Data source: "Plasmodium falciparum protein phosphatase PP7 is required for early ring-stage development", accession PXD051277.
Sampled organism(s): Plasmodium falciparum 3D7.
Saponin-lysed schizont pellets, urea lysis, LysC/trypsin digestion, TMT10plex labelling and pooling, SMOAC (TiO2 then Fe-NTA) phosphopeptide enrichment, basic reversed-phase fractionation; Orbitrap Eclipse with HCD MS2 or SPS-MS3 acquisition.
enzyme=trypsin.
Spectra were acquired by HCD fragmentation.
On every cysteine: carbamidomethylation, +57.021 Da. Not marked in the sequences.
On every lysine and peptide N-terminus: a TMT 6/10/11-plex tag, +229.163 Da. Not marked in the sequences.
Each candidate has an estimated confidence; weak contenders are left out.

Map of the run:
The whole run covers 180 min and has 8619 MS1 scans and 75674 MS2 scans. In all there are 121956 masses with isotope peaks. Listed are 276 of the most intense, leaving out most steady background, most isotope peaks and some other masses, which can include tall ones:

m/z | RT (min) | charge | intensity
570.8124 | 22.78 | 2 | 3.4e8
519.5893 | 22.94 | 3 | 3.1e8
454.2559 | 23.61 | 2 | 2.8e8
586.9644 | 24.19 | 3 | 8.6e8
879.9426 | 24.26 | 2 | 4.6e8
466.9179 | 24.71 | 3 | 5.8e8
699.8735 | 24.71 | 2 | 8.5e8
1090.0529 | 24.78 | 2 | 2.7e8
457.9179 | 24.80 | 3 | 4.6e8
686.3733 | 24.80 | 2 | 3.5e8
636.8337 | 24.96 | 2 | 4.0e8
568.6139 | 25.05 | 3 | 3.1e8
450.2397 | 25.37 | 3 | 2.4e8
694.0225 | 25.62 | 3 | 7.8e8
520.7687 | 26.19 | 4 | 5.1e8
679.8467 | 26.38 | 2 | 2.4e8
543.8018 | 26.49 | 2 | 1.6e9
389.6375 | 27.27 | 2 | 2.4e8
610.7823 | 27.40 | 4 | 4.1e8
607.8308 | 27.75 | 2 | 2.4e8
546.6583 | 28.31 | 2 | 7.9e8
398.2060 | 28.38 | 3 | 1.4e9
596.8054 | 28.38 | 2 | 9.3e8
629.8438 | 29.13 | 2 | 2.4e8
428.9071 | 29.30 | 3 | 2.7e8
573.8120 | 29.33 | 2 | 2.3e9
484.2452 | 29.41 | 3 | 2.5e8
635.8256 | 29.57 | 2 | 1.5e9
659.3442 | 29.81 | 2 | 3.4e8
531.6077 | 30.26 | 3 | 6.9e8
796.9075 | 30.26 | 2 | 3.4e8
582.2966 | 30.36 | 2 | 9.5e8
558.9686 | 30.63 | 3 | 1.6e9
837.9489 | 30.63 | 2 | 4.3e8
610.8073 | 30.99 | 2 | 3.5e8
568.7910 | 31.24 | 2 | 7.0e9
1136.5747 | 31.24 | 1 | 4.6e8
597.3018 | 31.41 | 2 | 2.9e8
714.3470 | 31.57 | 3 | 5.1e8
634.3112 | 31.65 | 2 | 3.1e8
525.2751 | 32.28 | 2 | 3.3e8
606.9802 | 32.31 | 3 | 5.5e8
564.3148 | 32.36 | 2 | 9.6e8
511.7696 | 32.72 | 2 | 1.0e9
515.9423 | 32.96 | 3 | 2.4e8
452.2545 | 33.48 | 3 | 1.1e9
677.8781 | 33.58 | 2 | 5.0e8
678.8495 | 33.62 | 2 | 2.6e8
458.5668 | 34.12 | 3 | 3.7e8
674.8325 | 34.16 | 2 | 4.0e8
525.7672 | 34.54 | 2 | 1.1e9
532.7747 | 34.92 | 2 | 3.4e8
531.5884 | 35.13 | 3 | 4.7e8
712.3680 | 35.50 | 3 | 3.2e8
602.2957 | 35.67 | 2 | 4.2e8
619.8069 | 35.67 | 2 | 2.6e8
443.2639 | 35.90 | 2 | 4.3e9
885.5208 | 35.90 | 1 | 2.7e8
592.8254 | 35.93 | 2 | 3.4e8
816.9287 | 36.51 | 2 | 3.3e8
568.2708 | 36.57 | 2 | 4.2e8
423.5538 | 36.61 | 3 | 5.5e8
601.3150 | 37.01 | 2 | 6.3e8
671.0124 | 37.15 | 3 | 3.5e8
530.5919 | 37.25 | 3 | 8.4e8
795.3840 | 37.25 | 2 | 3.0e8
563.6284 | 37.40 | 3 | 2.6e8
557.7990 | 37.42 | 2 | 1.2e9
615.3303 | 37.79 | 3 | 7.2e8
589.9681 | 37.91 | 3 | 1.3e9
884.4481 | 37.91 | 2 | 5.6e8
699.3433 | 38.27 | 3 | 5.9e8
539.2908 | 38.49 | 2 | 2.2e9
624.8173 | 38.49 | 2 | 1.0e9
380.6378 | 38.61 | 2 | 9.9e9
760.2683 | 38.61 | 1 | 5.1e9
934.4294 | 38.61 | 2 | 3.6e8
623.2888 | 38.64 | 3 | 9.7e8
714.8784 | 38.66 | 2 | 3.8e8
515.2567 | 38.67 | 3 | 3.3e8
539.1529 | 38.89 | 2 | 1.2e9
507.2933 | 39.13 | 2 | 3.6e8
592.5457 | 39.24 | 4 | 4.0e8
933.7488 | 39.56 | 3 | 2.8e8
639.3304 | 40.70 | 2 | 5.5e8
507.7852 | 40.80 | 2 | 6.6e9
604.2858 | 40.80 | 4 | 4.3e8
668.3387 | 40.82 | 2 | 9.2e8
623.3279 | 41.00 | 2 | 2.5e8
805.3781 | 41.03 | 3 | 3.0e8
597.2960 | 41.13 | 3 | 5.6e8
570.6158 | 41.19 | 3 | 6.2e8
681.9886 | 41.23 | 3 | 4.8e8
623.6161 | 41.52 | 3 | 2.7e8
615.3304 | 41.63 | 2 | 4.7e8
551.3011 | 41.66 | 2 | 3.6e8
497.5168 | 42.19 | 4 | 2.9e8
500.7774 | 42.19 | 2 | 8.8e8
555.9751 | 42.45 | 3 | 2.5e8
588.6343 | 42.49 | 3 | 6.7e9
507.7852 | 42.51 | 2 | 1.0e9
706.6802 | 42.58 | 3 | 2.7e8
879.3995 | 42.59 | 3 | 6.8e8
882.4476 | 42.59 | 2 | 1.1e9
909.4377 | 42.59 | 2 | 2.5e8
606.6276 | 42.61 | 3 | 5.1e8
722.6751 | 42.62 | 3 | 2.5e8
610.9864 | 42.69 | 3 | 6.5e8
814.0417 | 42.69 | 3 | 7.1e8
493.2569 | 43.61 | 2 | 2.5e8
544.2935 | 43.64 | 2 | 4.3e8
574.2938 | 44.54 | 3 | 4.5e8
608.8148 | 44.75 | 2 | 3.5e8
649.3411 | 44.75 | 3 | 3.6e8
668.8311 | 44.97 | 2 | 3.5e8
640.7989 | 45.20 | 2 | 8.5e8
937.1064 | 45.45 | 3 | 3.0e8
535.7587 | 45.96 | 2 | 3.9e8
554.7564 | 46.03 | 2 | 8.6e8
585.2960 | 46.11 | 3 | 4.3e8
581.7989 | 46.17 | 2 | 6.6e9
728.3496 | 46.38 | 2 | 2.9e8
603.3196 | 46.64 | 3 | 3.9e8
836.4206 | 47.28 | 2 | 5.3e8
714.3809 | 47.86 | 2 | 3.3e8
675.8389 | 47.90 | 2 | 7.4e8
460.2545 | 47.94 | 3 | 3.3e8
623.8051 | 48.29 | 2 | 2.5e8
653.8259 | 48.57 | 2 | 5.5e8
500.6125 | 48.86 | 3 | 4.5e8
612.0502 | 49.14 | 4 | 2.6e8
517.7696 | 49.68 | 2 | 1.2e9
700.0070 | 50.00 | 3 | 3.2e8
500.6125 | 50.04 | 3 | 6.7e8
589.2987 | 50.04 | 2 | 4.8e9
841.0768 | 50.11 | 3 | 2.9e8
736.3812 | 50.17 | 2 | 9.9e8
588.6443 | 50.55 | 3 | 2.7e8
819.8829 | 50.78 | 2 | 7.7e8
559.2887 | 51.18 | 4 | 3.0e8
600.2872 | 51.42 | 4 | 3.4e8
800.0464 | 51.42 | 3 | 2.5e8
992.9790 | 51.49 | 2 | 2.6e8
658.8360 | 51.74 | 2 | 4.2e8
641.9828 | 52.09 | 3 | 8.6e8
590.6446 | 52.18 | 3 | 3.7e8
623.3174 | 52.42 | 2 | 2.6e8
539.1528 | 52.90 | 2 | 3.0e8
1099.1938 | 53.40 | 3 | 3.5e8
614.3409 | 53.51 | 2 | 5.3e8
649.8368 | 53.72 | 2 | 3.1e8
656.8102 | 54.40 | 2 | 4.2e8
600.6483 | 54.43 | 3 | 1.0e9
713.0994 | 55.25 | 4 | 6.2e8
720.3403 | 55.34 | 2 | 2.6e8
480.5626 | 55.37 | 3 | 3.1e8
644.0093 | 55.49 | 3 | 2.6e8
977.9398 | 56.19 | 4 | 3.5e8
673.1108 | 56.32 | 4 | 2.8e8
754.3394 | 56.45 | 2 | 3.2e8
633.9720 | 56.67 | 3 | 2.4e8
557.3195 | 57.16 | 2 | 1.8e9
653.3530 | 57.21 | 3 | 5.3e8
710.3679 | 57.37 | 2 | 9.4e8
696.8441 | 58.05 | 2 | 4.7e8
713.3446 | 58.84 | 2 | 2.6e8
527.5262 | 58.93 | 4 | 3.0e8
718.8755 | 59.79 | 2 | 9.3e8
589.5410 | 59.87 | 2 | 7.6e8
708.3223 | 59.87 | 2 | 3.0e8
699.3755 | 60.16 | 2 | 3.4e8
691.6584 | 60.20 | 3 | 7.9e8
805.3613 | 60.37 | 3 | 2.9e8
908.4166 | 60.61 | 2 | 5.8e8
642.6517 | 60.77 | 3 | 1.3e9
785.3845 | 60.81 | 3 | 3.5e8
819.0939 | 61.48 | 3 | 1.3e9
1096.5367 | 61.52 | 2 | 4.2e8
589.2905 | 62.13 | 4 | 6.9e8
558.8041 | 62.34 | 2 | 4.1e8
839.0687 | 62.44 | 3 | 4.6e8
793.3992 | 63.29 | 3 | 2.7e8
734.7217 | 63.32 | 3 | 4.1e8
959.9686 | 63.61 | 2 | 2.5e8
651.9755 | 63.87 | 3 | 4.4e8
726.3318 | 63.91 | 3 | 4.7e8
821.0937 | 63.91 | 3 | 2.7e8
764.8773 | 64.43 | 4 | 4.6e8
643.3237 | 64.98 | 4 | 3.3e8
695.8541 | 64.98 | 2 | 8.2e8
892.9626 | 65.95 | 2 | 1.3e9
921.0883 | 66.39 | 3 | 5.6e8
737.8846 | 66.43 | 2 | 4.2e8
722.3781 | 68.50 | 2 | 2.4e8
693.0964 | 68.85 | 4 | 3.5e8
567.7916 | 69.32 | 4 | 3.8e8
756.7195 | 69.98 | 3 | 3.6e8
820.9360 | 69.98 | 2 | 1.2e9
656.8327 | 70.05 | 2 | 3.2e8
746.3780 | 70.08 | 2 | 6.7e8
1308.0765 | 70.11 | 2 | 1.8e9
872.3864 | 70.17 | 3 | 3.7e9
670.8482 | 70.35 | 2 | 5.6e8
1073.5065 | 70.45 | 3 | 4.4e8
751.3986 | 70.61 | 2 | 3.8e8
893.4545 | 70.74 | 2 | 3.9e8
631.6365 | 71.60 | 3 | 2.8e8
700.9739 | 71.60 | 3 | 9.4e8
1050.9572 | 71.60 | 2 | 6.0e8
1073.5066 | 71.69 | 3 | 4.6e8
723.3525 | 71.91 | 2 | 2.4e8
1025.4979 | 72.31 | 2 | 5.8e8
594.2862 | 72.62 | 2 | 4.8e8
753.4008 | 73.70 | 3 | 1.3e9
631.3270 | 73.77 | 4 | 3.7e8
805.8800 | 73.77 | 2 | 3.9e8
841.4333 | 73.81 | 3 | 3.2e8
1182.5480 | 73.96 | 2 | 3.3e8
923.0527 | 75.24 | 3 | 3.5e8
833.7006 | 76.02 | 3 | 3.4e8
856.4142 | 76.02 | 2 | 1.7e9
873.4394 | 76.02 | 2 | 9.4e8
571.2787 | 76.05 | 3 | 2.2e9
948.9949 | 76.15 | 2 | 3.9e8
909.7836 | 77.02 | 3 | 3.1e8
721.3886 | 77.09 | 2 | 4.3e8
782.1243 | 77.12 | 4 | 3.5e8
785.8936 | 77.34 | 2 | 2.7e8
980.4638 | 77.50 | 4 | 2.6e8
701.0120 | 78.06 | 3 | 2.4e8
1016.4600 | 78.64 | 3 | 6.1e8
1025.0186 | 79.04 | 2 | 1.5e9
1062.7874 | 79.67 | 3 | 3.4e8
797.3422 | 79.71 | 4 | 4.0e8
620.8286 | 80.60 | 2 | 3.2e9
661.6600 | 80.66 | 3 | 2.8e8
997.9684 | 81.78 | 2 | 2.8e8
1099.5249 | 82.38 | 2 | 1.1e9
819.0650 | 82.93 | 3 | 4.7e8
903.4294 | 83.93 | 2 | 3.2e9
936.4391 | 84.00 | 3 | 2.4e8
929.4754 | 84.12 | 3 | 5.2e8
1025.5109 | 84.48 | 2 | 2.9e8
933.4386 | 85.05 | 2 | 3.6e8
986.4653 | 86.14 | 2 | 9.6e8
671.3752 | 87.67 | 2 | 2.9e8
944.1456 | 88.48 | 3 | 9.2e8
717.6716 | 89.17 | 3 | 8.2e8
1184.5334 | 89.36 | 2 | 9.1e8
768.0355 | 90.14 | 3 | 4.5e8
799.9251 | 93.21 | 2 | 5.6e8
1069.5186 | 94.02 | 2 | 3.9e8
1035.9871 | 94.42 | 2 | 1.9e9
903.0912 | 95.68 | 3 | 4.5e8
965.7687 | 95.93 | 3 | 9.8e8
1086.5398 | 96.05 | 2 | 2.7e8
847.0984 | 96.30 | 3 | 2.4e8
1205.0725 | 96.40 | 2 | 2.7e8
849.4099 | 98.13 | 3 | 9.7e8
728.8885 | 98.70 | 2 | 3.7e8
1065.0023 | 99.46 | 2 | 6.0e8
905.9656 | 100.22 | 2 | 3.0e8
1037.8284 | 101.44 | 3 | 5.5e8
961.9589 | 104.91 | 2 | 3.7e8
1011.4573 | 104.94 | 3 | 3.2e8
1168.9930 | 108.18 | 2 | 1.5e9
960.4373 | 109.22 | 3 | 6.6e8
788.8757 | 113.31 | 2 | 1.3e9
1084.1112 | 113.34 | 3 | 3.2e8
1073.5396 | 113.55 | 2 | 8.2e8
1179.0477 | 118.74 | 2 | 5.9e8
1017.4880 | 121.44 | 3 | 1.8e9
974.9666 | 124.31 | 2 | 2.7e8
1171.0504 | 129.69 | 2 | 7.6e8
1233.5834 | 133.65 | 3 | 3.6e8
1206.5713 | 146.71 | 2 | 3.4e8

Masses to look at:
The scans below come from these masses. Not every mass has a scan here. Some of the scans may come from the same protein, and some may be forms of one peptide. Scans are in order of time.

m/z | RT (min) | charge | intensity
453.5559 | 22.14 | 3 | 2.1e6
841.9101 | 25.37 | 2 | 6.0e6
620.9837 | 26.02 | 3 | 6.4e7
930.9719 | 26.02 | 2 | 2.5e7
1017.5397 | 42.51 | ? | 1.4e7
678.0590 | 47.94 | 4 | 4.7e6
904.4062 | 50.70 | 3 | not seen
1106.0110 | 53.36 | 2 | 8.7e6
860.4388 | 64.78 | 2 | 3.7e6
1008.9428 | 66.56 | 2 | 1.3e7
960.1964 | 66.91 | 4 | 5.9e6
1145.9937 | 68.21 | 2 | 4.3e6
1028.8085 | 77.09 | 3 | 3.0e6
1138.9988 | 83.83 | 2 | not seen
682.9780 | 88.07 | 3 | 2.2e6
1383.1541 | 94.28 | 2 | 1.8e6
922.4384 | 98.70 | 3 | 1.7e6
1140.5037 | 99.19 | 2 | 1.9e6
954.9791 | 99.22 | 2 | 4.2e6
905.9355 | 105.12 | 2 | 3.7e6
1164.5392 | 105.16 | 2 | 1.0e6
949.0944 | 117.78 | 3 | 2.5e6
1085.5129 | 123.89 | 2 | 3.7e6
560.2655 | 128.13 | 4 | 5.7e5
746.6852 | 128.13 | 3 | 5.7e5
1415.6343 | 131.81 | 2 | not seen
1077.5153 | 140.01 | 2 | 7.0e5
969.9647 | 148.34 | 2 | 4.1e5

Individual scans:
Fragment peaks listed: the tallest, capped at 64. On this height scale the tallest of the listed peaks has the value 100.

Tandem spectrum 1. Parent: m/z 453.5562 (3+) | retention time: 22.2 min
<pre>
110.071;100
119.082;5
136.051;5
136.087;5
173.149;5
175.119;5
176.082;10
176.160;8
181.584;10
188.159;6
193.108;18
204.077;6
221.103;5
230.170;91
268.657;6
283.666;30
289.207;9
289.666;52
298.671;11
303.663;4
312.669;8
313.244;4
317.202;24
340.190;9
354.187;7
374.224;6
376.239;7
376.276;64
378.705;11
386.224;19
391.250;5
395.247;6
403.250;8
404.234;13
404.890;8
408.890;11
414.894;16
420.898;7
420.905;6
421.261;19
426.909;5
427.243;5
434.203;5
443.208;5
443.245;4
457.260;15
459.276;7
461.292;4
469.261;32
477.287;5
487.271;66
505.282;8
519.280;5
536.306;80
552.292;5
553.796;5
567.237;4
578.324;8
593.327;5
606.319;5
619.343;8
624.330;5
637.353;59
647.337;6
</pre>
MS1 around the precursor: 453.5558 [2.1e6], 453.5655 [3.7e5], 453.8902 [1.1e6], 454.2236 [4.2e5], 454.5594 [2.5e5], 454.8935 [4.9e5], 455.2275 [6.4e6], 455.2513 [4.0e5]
Match: SST[Phospho]HTCK, probability 65%; alternatively SS[Phospho]THTCK, probability 25%; alternatively SSTHT[Phospho]CK, probability 5%
Assignments, assuming the first: 110.071 (immonium H); 230.170 (whole tag); 268.657 (y2++); 289.207 (a1); 312.669 (b4-H3PO4++); 317.202 (b1); 376.239 (a2); 376.276 (y1); 378.705 (y4-H2O++); 386.224 (b2-H2O); 404.234 (b2); 420.898 (parent-H3PO4+++); 443.208 (b6-H3PO4++); 487.271 (b3-H3PO4); 519.280 (y2-NH3); 536.306 (y2); 567.237 (b3-H2O); 619.343 (y3-H2O); 624.330 (b4-H3PO4); 637.353 (y3)

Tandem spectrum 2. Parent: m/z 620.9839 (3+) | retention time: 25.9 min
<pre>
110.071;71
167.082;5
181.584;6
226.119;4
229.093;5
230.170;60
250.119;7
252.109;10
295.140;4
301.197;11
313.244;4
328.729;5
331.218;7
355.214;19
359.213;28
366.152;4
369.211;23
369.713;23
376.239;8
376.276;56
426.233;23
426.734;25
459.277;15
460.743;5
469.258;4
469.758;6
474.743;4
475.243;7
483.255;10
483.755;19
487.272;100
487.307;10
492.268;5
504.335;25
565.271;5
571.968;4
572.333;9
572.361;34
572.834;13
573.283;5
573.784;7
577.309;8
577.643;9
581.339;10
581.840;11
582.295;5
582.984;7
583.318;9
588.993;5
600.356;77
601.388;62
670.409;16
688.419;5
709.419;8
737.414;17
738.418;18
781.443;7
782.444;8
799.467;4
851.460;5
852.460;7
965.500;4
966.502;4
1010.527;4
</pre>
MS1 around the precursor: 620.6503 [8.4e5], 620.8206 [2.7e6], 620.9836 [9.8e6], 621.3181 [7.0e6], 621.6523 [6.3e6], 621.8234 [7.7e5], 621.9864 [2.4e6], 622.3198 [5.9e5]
Match: EQIHNNQS[Phospho]PQK, probability 99%
Assignments: 110.071 (immonium H); 226.119 (internal PQ); 229.093 (internal NN); 230.170 (whole tag); 252.109 (internal HN); 301.197 (y3++); 331.218 (a1); 359.213 (b1); 366.152 (internal HNN); 369.211 (b4++); 376.276 (y1); 426.233 (b5++); 426.734 (b5++ isotope); 459.277 (a2); 469.258 (b2-H2O); 474.743 (b6-NH3++); 483.255 (b6++); 487.272 (b2); 487.307 (y2-NH3); 504.335 (y2); 572.361 (a3); 600.356 (b3); 601.388 (y3); 670.409 (y4-H3PO4); 709.419 (a4); 737.414 (b4); 851.460 (b5); 965.500 (b6); 966.502 (b6 isotope)

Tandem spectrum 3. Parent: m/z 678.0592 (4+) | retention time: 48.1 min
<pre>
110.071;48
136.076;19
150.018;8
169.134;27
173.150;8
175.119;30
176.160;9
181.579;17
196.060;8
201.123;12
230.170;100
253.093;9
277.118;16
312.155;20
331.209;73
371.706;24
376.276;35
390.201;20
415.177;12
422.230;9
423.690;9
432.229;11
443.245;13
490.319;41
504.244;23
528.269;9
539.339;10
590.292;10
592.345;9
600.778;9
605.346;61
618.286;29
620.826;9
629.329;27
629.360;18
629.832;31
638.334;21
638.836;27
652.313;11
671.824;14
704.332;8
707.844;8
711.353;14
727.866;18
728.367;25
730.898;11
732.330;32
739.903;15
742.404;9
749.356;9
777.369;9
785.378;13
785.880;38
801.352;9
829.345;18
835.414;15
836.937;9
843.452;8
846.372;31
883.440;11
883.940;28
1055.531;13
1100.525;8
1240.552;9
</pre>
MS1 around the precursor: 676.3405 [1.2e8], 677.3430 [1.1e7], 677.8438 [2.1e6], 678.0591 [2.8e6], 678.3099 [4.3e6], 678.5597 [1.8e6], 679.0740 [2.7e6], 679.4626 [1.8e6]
Match: CNNNNPVDINGS[Phospho]FSRHQDGVR, probability 55%; alternatively CNNNNPVDINGSFS[Phospho]RHQDGVR, probability 40%
Assignments, assuming the first: 110.071 (immonium H); 175.119 (y1); 230.170 (whole tag); 312.155 (internal PVD); 331.209 (y3); 390.201 (b1); 504.244 (b2); 528.269 (internal FSRH); 590.292 (a3); 618.286 (b3); 704.332 (a4); 711.353 (y6); 727.866 (y13-H3PO4++); 728.367 (y13-H3PO4++ isotope); 732.330 (b4); 785.378 (y14-H3PO4++); 829.345 (b5-NH3); 846.372 (b5); 883.440 (y16-H3PO4++)

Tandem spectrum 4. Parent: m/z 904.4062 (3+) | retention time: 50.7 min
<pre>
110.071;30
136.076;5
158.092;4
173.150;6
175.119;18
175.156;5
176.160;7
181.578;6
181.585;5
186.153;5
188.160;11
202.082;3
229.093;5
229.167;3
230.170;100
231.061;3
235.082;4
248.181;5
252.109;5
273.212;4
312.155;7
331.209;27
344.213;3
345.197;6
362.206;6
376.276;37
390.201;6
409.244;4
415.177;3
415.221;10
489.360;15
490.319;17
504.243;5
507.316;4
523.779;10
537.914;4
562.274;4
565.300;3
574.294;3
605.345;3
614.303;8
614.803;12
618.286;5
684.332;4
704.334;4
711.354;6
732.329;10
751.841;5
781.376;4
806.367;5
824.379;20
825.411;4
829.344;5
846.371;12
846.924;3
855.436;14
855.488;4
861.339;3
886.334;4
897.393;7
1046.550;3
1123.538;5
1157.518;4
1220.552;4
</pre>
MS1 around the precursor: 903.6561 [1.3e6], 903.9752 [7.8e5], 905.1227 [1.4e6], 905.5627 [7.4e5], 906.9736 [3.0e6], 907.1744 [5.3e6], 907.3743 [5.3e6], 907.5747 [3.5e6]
Match: CNNNNPVDIN[Deamidated]GS[Phospho]FSRHQDGVR selected as M+1, probability 85%
Assignments: 110.071 (immonium H); 158.092 (y1-NH3); 175.119 (y1); 230.170 (whole tag); 312.155 (internal PVD); 331.209 (y3); 362.206 (a1); 390.201 (b1); 504.243 (b2); 574.294 (y5); 614.303 (y11-H3PO4++); 614.803 (y11-H3PO4++ isotope); 618.286 (b3); 704.334 (a4); 711.354 (y6); 732.329 (b4); 829.344 (b5-NH3); 846.371 (b5); 1157.518 (b8)

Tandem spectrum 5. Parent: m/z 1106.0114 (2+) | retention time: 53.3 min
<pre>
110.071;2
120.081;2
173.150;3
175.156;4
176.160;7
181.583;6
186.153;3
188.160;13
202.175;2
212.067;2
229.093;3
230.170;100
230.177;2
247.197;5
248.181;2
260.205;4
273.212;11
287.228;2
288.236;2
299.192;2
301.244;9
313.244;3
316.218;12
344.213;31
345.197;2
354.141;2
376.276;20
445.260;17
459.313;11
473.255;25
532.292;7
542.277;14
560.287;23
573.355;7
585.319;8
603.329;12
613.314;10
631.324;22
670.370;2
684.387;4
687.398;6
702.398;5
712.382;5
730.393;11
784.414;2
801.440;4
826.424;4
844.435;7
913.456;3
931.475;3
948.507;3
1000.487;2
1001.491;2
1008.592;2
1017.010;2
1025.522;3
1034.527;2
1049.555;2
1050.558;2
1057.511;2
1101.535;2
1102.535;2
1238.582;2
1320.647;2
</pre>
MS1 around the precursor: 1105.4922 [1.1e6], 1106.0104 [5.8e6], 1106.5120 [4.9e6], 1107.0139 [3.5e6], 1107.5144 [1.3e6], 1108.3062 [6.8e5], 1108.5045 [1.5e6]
Match: NESAVNSS[Phospho]TFNNNM[Oxidation]K, probability 60%; alternatively NESAVNSST[Phospho]FNNNM[Oxidation]K, probability 20%; alternatively NESAVNS[Phospho]STFNNNM[Oxidation]K, probability 15%
Assignments, assuming the first: 120.081 (immonium F); 229.093 (internal NN); 230.170 (whole tag); 316.218 (a1); 344.213 (b1); 376.276 (y1); 445.260 (a2); 459.313 (y2-CH4SO); 473.255 (b2); 532.292 (a3); 542.277 (b3-H2O); 560.287 (b3); 573.355 (y3-CH4SO); 603.329 (a4); 613.314 (b4-H2O); 631.324 (b4); 687.398 (y4-CH4SO); 702.398 (a5); 712.382 (b5-H2O); 730.393 (b5); 801.440 (y5-CH4SO); 826.424 (b6-H2O); 844.435 (b6); 913.456 (b7-H2O); 931.475 (b7); 948.507 (y6-CH4SO); 1000.487 (b8-H3PO4); 1001.491 (b8-H3PO4 isotope); 1049.555 (y7-CH4SO); 1050.558 (y7-CH4SO isotope); 1101.535 (b9-H3PO4); 1102.535 (b9-H3PO4 isotope)

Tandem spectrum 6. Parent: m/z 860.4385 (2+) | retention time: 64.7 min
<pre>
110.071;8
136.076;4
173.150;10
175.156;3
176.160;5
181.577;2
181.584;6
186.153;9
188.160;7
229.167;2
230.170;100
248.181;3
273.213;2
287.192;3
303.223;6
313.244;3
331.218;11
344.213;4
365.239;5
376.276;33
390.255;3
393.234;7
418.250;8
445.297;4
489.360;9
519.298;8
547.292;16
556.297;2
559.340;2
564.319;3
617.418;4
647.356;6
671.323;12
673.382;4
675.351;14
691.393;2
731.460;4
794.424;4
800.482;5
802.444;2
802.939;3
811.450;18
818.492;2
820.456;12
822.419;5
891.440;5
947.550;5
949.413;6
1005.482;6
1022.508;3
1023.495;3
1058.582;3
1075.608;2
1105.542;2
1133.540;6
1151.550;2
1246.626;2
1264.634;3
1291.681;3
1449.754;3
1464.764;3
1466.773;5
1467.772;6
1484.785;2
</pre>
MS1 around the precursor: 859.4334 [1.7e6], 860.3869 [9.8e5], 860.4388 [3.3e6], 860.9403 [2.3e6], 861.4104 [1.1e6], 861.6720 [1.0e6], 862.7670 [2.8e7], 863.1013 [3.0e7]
Match: TSEQFS[Phospho]NQLK, probability 99%
Assignments: 230.170 (whole tag); 303.223 (a1); 331.218 (b1); 376.276 (y1); 390.255 (a2); 418.250 (b2); 489.360 (y2); 519.298 (a3); 547.292 (b3); 617.418 (y3); 647.356 (a4); 675.351 (b4); 731.460 (y4); 794.424 (a5); 800.482 (y5-H3PO4); 811.450 (parent-H3PO4++); 822.419 (b5); 891.440 (b6-H3PO4); 947.550 (y6-H3PO4); 1005.482 (b7-H3PO4); 1075.608 (y7-H3PO4); 1133.540 (b8-H3PO4); 1246.626 (b9-H3PO4); 1291.681 (y9-H3PO4)

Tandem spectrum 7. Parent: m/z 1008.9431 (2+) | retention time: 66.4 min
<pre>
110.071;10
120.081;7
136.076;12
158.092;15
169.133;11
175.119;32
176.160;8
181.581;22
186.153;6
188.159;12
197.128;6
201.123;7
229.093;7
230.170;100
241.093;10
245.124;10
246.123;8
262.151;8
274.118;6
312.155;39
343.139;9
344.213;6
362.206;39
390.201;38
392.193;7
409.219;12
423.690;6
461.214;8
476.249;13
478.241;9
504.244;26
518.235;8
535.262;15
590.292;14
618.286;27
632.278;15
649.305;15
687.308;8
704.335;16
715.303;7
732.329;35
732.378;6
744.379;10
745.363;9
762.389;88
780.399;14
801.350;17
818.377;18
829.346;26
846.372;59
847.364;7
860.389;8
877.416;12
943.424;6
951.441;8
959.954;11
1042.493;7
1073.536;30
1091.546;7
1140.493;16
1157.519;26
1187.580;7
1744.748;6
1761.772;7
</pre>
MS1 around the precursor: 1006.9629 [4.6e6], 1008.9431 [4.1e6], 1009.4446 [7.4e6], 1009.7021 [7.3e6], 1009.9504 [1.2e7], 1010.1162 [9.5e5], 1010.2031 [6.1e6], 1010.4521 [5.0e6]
Match: CNNNNPVDINGS[Phospho]FSR, probability 99%
Assignments: 120.081 (immonium F); 158.092 (y1-NH3); 169.133 (internal PV-CO); 175.119 (y1); 197.128 (internal PV); 229.093 (internal NN); 230.170 (whole tag); 245.124 (y2-NH3); 262.151 (y2); 312.155 (internal PVD); 362.206 (a1); 390.201 (b1); 392.193 (y3-NH3); 409.219 (y3); 476.249 (a2); 478.241 (y4-H3PO4); 504.244 (b2); 535.262 (y5-H3PO4); 590.292 (a3); 618.286 (b3); 649.305 (y6-H3PO4); 704.335 (a4); 715.303 (b4-NH3); 732.329 (b4); 762.389 (y7-H3PO4); 818.377 (a5); 829.346 (b5-NH3); 846.372 (b5); 877.416 (y8-H3PO4); 943.424 (b6); 959.954 (parent-H3PO4++); 1042.493 (b7); 1073.536 (y10-H3PO4); 1140.493 (b8-NH3); 1157.519 (b8); 1187.580 (y11-H3PO4)

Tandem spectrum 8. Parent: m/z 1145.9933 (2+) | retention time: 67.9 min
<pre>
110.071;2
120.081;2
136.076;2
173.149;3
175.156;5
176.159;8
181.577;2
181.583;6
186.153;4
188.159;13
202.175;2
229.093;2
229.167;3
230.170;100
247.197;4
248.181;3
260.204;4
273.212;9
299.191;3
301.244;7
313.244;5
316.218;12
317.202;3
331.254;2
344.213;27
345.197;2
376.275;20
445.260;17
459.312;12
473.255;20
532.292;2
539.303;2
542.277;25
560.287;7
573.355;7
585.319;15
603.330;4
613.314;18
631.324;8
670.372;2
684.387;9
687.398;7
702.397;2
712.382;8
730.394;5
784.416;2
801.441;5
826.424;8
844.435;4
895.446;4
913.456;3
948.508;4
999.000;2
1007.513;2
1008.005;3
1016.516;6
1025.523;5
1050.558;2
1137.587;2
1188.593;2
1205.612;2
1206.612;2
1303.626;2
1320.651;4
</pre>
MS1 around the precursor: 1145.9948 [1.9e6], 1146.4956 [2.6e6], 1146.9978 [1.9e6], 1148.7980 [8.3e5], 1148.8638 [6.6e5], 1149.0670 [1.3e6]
Match: NESAVNS[Phospho]S[Phospho]TFNNNM[Oxidation]K, probability 55%; alternatively NESAVNS[Phospho]ST[Phospho]FNNNM[Oxidation]K, probability 30%; alternatively NESAVNSS[Phospho]T[Phospho]FNNNM[Oxidation]K, probability 15%
Assignments, assuming the first: 120.081 (immonium F); 230.170 (whole tag); 316.218 (a1); 344.213 (b1); 376.275 (y1); 445.260 (a2); 459.312 (y2-CH4SO); 473.255 (b2); 532.292 (a3); 542.277 (b3-H2O); 560.287 (b3); 573.355 (y3-CH4SO); 603.330 (a4); 613.314 (b4-H2O); 631.324 (b4); 687.398 (y4-CH4SO); 702.397 (a5); 712.382 (b5-H2O); 730.394 (b5); 801.441 (y5-CH4SO); 826.424 (b6-H2O); 844.435 (b6); 913.456 (b7-H3PO4); 948.508 (y6-CH4SO)

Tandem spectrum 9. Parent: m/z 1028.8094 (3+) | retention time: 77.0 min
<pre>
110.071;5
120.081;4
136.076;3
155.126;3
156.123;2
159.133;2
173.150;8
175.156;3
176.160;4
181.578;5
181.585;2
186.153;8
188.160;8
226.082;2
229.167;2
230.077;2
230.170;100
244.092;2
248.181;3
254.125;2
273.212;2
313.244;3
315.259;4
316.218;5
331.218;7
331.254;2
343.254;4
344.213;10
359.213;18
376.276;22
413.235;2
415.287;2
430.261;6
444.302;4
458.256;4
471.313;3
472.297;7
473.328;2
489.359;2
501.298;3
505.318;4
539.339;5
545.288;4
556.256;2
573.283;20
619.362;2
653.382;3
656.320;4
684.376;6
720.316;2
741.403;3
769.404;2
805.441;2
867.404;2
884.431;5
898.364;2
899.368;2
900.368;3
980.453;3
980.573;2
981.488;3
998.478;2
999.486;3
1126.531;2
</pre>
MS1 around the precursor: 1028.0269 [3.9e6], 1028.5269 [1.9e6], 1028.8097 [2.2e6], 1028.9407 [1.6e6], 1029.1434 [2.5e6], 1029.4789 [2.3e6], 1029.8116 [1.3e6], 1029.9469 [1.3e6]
Match: NNDM[Oxidation]LDNQFEENRIANTS[Phospho]NYK, probability 55%; alternatively NNDM[Oxidation]LDNQFEENRIANT[Phospho]SNYK, probability 30%
Assignments, assuming the first: 120.081 (immonium F); 136.076 (immonium Y); 230.170 (whole tag); 316.218 (a1); 344.213 (b1); 376.276 (y1); 430.261 (a2); 458.256 (b2); 539.339 (y2); 545.288 (a3); 556.256 (b3-NH3); 573.283 (b3); 653.382 (y3); 656.320 (b4-CH4SO); 720.316 (b4); 769.404 (b5-CH4SO); 884.431 (b6-CH4SO); 998.478 (b7-CH4SO); 1126.531 (b8-CH4SO)

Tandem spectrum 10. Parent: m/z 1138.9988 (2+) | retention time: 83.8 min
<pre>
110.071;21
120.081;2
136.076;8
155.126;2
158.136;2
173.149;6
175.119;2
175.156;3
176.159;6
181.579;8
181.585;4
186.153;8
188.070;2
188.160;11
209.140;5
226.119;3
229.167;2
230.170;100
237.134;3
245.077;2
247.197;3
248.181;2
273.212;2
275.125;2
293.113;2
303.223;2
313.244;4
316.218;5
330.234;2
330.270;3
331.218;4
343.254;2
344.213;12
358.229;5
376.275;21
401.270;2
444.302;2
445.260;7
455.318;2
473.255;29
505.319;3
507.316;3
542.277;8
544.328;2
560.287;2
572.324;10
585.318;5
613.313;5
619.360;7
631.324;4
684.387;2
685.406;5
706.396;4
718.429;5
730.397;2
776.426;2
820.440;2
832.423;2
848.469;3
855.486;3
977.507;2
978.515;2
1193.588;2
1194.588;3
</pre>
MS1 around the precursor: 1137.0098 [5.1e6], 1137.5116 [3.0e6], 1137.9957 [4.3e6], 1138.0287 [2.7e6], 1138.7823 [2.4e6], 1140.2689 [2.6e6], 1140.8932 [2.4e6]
Match: NESAVNS[Phospho]S[Phospho]TFNNNMK selected as M+2, probability 35%; alternatively NESAVNS[Phospho]ST[Phospho]FNNNMK selected as M+2, probability 25%; alternatively NESAVNSS[Phospho]T[Phospho]FNNNMK selected as M+2, probability 20%
Assignments, assuming the first: 120.081 (immonium F); 230.170 (whole tag); 316.218 (a1); 344.213 (b1); 376.275 (y1); 445.260 (a2); 473.255 (b2); 507.316 (y2); 542.277 (b3-H2O); 560.287 (b3); 613.313 (b4-H2O); 631.324 (b4); 730.397 (b5); 832.423 (y5-NH3)

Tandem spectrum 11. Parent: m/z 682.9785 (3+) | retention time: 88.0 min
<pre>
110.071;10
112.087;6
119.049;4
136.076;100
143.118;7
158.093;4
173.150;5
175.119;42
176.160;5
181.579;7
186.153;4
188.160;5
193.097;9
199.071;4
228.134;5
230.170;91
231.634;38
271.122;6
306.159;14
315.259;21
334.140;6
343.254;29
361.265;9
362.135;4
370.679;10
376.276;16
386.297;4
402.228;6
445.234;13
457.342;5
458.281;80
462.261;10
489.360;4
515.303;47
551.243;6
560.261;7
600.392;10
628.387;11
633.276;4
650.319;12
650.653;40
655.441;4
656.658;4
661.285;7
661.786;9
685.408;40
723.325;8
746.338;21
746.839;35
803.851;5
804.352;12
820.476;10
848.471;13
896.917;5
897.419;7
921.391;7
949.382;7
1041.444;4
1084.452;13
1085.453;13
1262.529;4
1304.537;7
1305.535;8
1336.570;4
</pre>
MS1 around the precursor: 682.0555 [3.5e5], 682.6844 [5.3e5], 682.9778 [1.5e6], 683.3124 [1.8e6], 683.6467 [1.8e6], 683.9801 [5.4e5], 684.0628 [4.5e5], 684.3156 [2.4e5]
Match: unidentified

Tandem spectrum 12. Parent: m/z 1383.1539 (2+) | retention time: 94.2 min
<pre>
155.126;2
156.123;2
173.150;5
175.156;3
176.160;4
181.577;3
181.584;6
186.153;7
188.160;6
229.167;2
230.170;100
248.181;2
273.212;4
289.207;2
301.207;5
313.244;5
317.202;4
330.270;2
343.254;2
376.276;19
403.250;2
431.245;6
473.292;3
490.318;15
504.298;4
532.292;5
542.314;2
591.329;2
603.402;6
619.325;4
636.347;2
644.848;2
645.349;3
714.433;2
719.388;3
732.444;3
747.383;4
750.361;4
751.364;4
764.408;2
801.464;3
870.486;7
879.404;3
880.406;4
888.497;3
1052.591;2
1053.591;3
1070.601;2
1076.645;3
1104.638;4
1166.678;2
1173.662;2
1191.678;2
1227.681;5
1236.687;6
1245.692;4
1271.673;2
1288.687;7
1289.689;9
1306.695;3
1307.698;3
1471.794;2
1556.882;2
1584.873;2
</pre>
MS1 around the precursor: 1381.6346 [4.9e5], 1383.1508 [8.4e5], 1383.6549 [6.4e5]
Match: SNTSQKS[Phospho]DIS[Phospho]ISS[Phospho]EINK, probability 65%; alternatively SNTSQKSDIS[Phospho]IS[Phospho]S[Phospho]EINK, probability 20%; alternatively SNTSQKS[Phospho]DIS[Phospho]IS[Phospho]SEINK, probability 10%
Assignments, assuming the first: 230.170 (whole tag); 289.207 (a1); 317.202 (b1); 376.276 (y1); 403.250 (a2); 431.245 (b2); 473.292 (y2-NH3); 490.318 (y2); 504.298 (a3); 532.292 (b3); 591.329 (a4); 603.402 (y3); 619.325 (b4); 644.848 (b8-H3PO4++); 714.433 (y4-H2O); 719.388 (a5); 732.444 (y4); 747.383 (b5); 801.464 (y5-H3PO4); 888.497 (y6-H3PO4); 1076.645 (a6); 1104.638 (b6); 1173.662 (b7-H3PO4); 1288.687 (b8-H3PO4); 1289.689 (b8-H3PO4 isotope)

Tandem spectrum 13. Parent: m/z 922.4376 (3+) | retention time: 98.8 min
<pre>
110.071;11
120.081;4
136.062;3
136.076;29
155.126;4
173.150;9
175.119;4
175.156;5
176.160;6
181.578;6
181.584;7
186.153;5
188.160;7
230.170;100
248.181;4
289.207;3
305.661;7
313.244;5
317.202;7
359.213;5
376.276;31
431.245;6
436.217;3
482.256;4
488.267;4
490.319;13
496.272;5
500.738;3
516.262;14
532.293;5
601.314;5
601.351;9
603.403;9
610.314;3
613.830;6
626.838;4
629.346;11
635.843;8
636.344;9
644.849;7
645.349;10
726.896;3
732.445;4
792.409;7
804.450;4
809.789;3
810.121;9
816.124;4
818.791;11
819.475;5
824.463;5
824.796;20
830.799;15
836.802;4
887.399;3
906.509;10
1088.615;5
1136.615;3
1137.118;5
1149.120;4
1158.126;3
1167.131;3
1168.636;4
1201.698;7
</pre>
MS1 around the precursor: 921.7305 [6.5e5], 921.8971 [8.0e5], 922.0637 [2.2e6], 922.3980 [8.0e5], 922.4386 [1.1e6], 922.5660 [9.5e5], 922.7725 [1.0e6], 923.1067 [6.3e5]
Match: SNTS[Phospho]QKS[Phospho]DIS[Phospho]ISSEINK, probability 90%
Assignments: 230.170 (whole tag); 289.207 (a1); 317.202 (b1); 376.276 (y1); 431.245 (b2); 490.319 (y2); 532.293 (b3); 601.314 (b4-H3PO4); 601.351 (y9-H3PO4++); 603.403 (y3); 732.445 (y4); 819.475 (y5); 906.509 (y6); 1088.615 (y8-H3PO4); 1201.698 (y9-H3PO4)

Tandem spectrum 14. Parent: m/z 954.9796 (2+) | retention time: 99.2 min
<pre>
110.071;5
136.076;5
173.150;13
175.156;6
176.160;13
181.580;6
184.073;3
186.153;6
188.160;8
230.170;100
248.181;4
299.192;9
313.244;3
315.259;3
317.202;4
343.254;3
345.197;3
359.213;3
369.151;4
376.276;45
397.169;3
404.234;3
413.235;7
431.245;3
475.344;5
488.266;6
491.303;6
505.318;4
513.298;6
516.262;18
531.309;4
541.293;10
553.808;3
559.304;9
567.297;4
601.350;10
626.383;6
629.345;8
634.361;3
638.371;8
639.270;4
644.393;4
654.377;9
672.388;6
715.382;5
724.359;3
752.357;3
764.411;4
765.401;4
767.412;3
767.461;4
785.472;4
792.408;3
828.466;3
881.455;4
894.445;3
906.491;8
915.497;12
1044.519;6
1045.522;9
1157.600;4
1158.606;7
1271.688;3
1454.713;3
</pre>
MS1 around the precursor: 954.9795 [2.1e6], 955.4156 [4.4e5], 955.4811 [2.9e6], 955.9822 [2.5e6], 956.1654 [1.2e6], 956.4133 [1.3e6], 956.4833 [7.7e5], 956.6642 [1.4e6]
Match: S[Phospho]NQIIYNEFDK, probability 99%
Assignments: 136.076 (immonium Y); 230.170 (whole tag); 376.276 (y1); 397.169 (b1); 413.235 (b2-H3PO4); 491.303 (y2); 541.293 (b3-H3PO4); 638.371 (y3); 639.270 (b3); 654.377 (b4-H3PO4); 724.359 (a4); 752.357 (b4); 767.412 (y4); 767.461 (b5-H3PO4); 881.455 (y5); 1044.519 (y6); 1157.600 (y7)

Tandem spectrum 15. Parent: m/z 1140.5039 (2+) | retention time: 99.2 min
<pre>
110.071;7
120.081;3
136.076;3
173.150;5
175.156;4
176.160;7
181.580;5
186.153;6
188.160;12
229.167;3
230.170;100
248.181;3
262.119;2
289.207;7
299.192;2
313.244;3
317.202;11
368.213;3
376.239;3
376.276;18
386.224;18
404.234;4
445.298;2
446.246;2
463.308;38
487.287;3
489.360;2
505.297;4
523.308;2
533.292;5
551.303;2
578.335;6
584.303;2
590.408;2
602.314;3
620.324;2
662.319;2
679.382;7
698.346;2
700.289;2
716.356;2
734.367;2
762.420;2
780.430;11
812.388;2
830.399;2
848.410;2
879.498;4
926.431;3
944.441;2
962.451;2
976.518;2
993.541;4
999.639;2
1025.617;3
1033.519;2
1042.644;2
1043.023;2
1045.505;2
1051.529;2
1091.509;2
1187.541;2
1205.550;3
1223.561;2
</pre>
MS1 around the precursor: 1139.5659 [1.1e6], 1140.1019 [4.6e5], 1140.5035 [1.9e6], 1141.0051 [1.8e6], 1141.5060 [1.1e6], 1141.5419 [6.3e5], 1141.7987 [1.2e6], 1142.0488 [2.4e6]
Match: SSFS[Phospho]NNNFNVT[Phospho]TDSK, probability 90%
Assignments: 120.081 (immonium F); 230.170 (whole tag); 289.207 (a1); 317.202 (b1); 376.239 (a2); 376.276 (y1); 386.224 (b2-H2O); 404.234 (b2); 445.298 (y2-H2O); 463.308 (y2); 523.308 (a3); 533.292 (b3-H2O); 551.303 (b3); 578.335 (y3); 620.324 (b4-H3PO4); 679.382 (y4); 700.289 (b4-H2O); 734.367 (b5-H3PO4); 762.420 (y5-H3PO4); 848.410 (b6-H3PO4); 962.451 (b7-H3PO4); 1091.509 (parent-H3PO4++); 1223.561 (b9-H3PO4)

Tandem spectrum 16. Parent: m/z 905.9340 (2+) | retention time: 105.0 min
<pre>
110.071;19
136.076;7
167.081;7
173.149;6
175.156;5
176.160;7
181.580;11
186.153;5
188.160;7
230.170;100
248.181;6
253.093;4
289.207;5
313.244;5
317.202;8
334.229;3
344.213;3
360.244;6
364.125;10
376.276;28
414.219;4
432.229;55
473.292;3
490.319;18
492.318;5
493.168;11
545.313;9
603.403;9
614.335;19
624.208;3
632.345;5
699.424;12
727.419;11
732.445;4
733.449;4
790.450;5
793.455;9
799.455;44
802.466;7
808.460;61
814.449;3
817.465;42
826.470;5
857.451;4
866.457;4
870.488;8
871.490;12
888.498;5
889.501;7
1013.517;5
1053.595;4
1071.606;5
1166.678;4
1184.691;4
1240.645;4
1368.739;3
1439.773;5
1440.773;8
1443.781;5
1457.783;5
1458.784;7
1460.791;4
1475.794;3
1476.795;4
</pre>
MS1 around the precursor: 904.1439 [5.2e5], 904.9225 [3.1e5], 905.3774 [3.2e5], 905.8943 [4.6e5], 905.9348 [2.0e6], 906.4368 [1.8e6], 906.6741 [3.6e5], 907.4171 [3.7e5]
Against scan 13, this peptide measures about 954.44 Da lighter. Shared peaks include that scan's b1, y1, y2, y3 and y4.
Match: SDIS[Phospho]ISS[Phospho]EINK, probability 75%; alternatively SDISIS[Phospho]S[Phospho]EINK, probability 15%; alternatively SDIS[Phospho]IS[Phospho]SEINK, probability 5%
Assignments, assuming the first: 230.170 (whole tag); 289.207 (a1); 317.202 (b1); 376.276 (y1); 414.219 (b2-H2O); 432.229 (b2); 473.292 (y2-NH3); 490.319 (y2); 545.313 (b3); 603.403 (y3); 614.335 (b4-H3PO4); 727.419 (b5-H3PO4); 732.445 (y4); 814.449 (b6-H3PO4); 888.498 (y6-H3PO4)

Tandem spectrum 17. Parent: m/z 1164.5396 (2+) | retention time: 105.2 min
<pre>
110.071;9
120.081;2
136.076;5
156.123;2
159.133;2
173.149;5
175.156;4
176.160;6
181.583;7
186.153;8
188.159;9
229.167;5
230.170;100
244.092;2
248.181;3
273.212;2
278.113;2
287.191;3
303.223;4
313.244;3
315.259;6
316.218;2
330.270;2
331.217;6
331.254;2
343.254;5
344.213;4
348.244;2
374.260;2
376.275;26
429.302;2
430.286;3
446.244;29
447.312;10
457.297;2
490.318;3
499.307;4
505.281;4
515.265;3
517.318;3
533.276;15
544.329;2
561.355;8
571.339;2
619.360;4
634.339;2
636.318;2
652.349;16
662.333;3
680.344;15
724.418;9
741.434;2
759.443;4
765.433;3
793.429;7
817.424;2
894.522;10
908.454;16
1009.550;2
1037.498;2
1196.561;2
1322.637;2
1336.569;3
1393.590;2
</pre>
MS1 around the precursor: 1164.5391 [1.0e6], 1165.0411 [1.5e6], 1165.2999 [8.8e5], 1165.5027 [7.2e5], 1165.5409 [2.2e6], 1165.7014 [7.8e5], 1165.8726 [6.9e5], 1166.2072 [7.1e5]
Match: TDSFIDES[Phospho]DDGIYNAK, probability 99%
Assignments: 120.081 (immonium F); 136.076 (immonium Y); 230.170 (whole tag); 278.113 (internal YN); 303.223 (a1); 331.217 (b1); 376.275 (y1); 429.302 (y2-H2O); 430.286 (y2-NH3); 446.244 (b2); 447.312 (y2); 505.281 (a3); 515.265 (b3-H2O); 533.276 (b3); 544.329 (y3-NH3); 561.355 (y3); 652.349 (a4); 662.333 (b4-H2O); 680.344 (b4); 724.418 (y4); 765.433 (a5); 793.429 (b5); 894.522 (y6); 908.454 (b6); 1009.550 (y7); 1037.498 (b7); 1322.637 (y10-H3PO4); 1336.569 (b10-H3PO4); 1393.590 (b11-H3PO4)

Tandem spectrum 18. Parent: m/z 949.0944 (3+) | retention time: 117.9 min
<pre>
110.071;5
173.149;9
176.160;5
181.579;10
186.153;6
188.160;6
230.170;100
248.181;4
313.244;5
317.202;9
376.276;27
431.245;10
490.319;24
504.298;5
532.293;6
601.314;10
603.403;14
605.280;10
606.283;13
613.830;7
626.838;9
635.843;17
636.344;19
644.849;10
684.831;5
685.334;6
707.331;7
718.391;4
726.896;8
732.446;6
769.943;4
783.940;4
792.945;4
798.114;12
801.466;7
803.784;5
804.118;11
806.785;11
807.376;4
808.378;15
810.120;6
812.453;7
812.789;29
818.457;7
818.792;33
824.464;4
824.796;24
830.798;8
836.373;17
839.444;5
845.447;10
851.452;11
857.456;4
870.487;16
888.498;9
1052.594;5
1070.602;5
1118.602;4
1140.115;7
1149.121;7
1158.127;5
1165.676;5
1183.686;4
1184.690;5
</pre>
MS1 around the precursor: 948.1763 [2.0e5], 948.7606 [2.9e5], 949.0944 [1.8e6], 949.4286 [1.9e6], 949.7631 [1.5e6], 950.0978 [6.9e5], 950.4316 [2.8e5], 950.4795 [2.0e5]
Relative to scan 13, the neutral mass is about 79.97 Da heavier. The peaks in common include that scan's b1, b2, b3, y1, y2, y3 and y4.
Match: SNTS[Phospho]QKS[Phospho]DIS[Phospho]ISS[Phospho]EINK, probability 75%; alternatively SNTS[Phospho]QKS[Phospho]DIS[Phospho]IS[Phospho]SEINK, probability 10%
Assignments, assuming the first: 230.170 (whole tag); 317.202 (b1); 376.276 (y1); 431.245 (b2); 490.319 (y2); 504.298 (a3); 532.293 (b3); 601.314 (b4-H3PO4); 603.403 (y3); 684.831 (b8-H3PO4++); 685.334 (b8-H3PO4++ isotope); 732.446 (y4); 801.466 (y5-H3PO4); 888.498 (y6-H3PO4)

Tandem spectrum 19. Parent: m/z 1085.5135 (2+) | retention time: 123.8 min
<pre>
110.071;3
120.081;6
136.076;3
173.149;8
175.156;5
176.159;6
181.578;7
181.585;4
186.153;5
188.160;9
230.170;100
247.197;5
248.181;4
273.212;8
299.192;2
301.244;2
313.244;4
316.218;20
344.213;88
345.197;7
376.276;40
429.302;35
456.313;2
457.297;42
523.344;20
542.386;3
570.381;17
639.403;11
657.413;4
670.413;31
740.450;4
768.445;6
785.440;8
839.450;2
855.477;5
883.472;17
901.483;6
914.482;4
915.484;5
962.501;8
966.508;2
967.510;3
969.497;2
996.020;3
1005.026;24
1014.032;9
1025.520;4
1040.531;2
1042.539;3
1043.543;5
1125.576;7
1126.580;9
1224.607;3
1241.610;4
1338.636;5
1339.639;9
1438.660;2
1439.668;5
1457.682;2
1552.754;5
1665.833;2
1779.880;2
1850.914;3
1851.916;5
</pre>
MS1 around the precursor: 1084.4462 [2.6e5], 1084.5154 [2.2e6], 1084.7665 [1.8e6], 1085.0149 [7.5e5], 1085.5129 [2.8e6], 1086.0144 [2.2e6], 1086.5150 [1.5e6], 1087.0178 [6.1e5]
Match: NILS[Phospho]EDM[Oxidation]QEDFFK, probability 99%
Assignments: 120.081 (immonium F); 230.170 (whole tag); 316.218 (a1); 344.213 (b1); 376.276 (y1); 429.302 (a2); 457.297 (b2); 523.344 (y2); 542.386 (a3); 570.381 (b3); 639.403 (b4-H3PO4); 670.413 (y3); 768.445 (b5-H3PO4); 785.440 (y4); 883.472 (b6-H3PO4); 914.482 (y5); 1025.520 (y6-NH3); 1042.539 (y6); 1125.576 (y7-CH4SO); 1126.580 (y7-CH4SO isotope)

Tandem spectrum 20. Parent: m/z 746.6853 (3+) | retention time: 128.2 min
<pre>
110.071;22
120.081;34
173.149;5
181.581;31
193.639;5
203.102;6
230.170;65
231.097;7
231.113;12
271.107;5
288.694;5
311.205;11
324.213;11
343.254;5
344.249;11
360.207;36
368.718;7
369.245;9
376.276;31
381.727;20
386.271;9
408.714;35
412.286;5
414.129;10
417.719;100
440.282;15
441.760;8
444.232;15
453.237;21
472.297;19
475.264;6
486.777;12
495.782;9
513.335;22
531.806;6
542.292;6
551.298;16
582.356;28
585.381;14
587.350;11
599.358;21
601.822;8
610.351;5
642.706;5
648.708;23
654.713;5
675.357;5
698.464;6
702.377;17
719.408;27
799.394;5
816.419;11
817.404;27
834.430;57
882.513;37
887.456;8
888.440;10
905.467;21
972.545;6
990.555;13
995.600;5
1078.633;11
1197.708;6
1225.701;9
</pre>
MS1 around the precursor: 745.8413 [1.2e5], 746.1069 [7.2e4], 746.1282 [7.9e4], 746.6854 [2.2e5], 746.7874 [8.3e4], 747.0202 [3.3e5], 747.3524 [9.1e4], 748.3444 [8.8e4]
Match: LELIS[Phospho]DIT[Phospho]FHS[Phospho]HK, probability 98%
Assignments: 110.071 (immonium H); 120.081 (immonium F); 230.170 (whole tag); 343.254 (b1); 360.207 (y4-H3PO4++); 376.276 (y1); 472.297 (b2); 513.335 (y2); 582.356 (y3-H3PO4); 585.381 (b3); 698.464 (b4); 719.408 (y4-H3PO4); 882.513 (b6-H3PO4); 995.600 (b7-H3PO4)

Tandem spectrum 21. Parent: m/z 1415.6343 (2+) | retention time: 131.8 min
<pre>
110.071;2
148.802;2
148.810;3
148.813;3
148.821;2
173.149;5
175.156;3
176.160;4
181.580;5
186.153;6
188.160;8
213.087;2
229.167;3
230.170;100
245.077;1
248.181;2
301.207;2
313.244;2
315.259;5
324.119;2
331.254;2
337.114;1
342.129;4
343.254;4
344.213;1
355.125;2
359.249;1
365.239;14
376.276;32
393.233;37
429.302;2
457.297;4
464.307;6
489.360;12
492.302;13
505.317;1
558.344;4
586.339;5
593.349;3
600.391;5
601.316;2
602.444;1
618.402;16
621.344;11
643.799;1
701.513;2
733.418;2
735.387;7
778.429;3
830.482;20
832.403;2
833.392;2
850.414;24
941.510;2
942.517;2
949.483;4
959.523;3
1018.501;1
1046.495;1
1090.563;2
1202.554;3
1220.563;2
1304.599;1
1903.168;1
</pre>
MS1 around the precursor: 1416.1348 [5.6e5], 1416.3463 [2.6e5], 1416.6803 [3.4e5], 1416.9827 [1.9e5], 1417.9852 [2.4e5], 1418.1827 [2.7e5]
Match: YVENDVS[Phospho]SDT[Phospho]LQMEPDELK, probability 65%; alternatively YVENDVSS[Phospho]DT[Phospho]LQMEPDELK, probability 30%
Assignments, assuming the first: 213.087 (internal PD); 230.170 (whole tag); 245.077 (internal DE); 324.119 (internal EPD-H2O); 342.129 (internal EPD); 359.249 (y1-NH3); 365.239 (a1); 376.276 (y1); 393.233 (b1); 464.307 (a2); 489.360 (y2); 492.302 (b2); 593.349 (a3); 600.391 (y3-H2O); 618.402 (y3); 621.344 (b3); 735.387 (b4); 830.482 (y5); 832.403 (b5-H2O); 833.392 (b5-NH3); 850.414 (b5); 941.510 (y6-H2O); 942.517 (y6-H2O isotope); 949.483 (b6); 959.523 (y6); 1018.501 (b7-H3PO4); 1090.563 (y7); 1220.563 (b9-H3PO4)

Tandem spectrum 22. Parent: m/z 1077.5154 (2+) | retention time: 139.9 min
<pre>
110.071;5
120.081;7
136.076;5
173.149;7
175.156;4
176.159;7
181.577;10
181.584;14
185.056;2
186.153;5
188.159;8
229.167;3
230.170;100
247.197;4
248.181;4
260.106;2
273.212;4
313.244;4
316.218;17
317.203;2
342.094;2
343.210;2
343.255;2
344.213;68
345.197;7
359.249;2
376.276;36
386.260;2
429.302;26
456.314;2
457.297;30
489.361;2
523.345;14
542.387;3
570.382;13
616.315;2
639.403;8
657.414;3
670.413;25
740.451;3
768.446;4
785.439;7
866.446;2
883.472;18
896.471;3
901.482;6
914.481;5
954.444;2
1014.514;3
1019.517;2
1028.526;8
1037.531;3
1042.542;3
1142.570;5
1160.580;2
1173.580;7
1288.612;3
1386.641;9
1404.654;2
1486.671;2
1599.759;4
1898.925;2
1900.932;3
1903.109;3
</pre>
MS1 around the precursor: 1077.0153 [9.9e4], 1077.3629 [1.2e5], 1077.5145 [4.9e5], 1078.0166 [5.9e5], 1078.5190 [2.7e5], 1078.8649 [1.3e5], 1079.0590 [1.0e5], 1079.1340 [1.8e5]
Compared with scan 19, this peptide measures about 16.00 Da lighter. The peaks in common include that scan's b2, b3, y1, y2, y3, y4, y5 and y6.
Match: NILS[Phospho]EDMQEDFFK, probability 99%
Assignments: 120.081 (immonium F); 230.170 (whole tag); 260.106 (internal MQ); 316.218 (a1); 344.213 (b1); 359.249 (y1-NH3); 376.276 (y1); 429.302 (a2); 457.297 (b2); 523.345 (y2); 542.387 (a3); 570.382 (b3); 639.403 (b4-H3PO4); 670.413 (y3); 768.446 (b5-H3PO4); 785.439 (y4); 883.472 (b6-H3PO4); 896.471 (y5-H2O); 914.481 (y5); 1014.514 (b7-H3PO4); 1028.526 (parent-H3PO4++); 1042.542 (y6); 1142.570 (b8-H3PO4); 1173.580 (y7); 1288.612 (y8); 1386.641 (b10-H3PO4); 1486.671 (y10-H3PO4); 1599.759 (y11-H3PO4)

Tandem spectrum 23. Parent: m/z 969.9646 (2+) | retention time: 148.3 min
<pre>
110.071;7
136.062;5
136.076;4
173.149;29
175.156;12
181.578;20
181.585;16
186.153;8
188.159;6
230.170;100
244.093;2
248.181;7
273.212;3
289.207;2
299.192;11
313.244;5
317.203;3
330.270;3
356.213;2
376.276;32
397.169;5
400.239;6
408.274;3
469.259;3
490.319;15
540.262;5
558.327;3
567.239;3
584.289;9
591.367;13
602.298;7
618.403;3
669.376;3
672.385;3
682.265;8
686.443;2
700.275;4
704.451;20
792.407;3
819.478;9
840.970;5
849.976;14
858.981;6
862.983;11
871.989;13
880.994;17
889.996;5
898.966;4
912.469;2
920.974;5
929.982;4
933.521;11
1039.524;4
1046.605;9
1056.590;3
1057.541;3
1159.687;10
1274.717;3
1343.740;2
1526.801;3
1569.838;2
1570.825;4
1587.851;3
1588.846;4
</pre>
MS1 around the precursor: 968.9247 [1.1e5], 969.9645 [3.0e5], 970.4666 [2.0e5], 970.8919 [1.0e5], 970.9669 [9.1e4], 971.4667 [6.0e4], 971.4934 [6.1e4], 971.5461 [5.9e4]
Match: S[Phospho]TS[Phospho]DLLNDLTNK, probability 85%; alternatively ST[Phospho]S[Phospho]DLLNDLTNK, probability 15%
Assignments, assuming the first: 230.170 (whole tag); 376.276 (y1); 397.169 (b1); 400.239 (b2-H3PO4); 490.319 (y2); 567.239 (b3-H3PO4); 591.367 (y3); 682.265 (b4-H3PO4); 686.443 (y4-H2O); 704.451 (y4); 819.478 (y5); 920.974 (parent-H3PO4++); 933.521 (y6); 1046.605 (y7); 1159.687 (y8); 1274.717 (y9); 1343.740 (y10-H3PO4)

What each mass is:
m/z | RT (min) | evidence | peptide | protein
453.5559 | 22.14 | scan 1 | SST[Phospho]HTCK (site uncertain) | Uncharacterized protein (Q8IKJ2)
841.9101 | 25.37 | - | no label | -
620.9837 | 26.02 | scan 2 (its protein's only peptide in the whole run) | EQIHNNQS[Phospho]PQK | Rhoptry protein ROP14 (C6KSX6) (rests on one peptide)
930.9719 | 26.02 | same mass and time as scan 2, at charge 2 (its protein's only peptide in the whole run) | EQIHNNQS[Phospho]PQK | Rhoptry protein ROP14 (C6KSX6) (rests on one peptide)
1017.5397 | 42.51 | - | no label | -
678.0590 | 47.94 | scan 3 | CNNNNPVDINGS[Phospho]FSRHQDGVR (site uncertain) | Uncharacterized protein (Q8IC14)
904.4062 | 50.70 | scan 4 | CNNNNPVDIN[Deamidated]GS[Phospho]FSRHQDGVR selected as M+1 | Uncharacterized protein (Q8IC14)
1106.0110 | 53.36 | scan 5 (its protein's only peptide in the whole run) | NESAVNSS[Phospho]TFNNNM[Oxidation]K (site uncertain) | PMI (rests on one peptide)
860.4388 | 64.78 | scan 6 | TSEQFS[Phospho]NQLK | Uncharacterized protein (Q8IKJ2)
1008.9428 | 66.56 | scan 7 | CNNNNPVDINGS[Phospho]FSR | Uncharacterized protein (Q8IC14)
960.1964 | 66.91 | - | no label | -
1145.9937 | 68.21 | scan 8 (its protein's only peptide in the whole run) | NESAVNS[Phospho]S[Phospho]TFNNNM[Oxidation]K (site uncertain) | PMI (rests on one peptide)
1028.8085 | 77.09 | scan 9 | NNDM[Oxidation]LDNQFEENRIANTS[Phospho]NYK (site uncertain) | Uncharacterized protein (Q8IKJ2)
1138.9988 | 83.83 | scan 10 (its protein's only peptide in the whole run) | NESAVNS[Phospho]S[Phospho]TFNNNMK selected as M+2 (site uncertain) | PMI (rests on one peptide)
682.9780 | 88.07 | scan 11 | no label | -
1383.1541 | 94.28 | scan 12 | SNTSQKS[Phospho]DIS[Phospho]ISS[Phospho]EINK (site uncertain) | Uncharacterized protein (C0H5E0)
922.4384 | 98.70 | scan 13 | SNTS[Phospho]QKS[Phospho]DIS[Phospho]ISSEINK | Uncharacterized protein (C0H5E0)
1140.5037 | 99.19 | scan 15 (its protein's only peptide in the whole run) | SSFS[Phospho]NNNFNVT[Phospho]TDSK | GTPase-activating protein, putative (Q8IAP4) (rests on one peptide)
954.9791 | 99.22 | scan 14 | S[Phospho]NQIIYNEFDK | Uncharacterized protein (Q8IKJ2)
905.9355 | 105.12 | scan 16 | SDIS[Phospho]ISS[Phospho]EINK (site uncertain) | Uncharacterized protein (C0H5E0)
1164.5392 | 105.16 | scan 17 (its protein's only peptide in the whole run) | TDSFIDES[Phospho]DDGIYNAK | AAA family ATPase, putative (Q9U0K7) (rests on one peptide)
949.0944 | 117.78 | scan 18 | SNTS[Phospho]QKS[Phospho]DIS[Phospho]ISS[Phospho]EINK (site uncertain) | Uncharacterized protein (C0H5E0)
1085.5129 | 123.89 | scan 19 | NILS[Phospho]EDM[Oxidation]QEDFFK | Uncharacterized protein (Q8IKJ2)
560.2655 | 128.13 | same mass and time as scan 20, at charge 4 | LELIS[Phospho]DIT[Phospho]FHS[Phospho]HK | Uncharacterized protein (Q8IKJ2)
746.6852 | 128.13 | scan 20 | LELIS[Phospho]DIT[Phospho]FHS[Phospho]HK | Uncharacterized protein (Q8IKJ2)
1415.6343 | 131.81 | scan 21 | YVENDVS[Phospho]SDT[Phospho]LQMEPDELK (site uncertain) | Uncharacterized protein (Q8IKJ2)
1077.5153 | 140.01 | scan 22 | NILS[Phospho]EDMQEDFFK | Uncharacterized protein (Q8IKJ2)
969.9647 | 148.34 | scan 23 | S[Phospho]TS[Phospho]DLLNDLTNK (site uncertain) | Uncharacterized protein (C0H5E0)

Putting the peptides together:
- Scans 1, 6, 9, 14, 19, 20, 21 and 22: 7 peptides of Uncharacterized protein (PF3D7_1464500, Q8IKJ2). These scans cover residues 2601-2613, 2616-2625, 2752-2772, 2803-2809, 2817-2827, 2871-2883 and 3027-3045 of its 3251 residues.
- Scans 3, 4 and 7: 2 peptides of Uncharacterized protein (PF3D7_0707500, Q8IC14). These scans cover residues 833-853 of its 1601 residues.
- Scans 12, 13, 16, 18 and 23: 3 peptides of Uncharacterized protein (PF3D7_1326700, C0H5E0). These scans cover residues 182-198 and 220-231 of its 542 residues.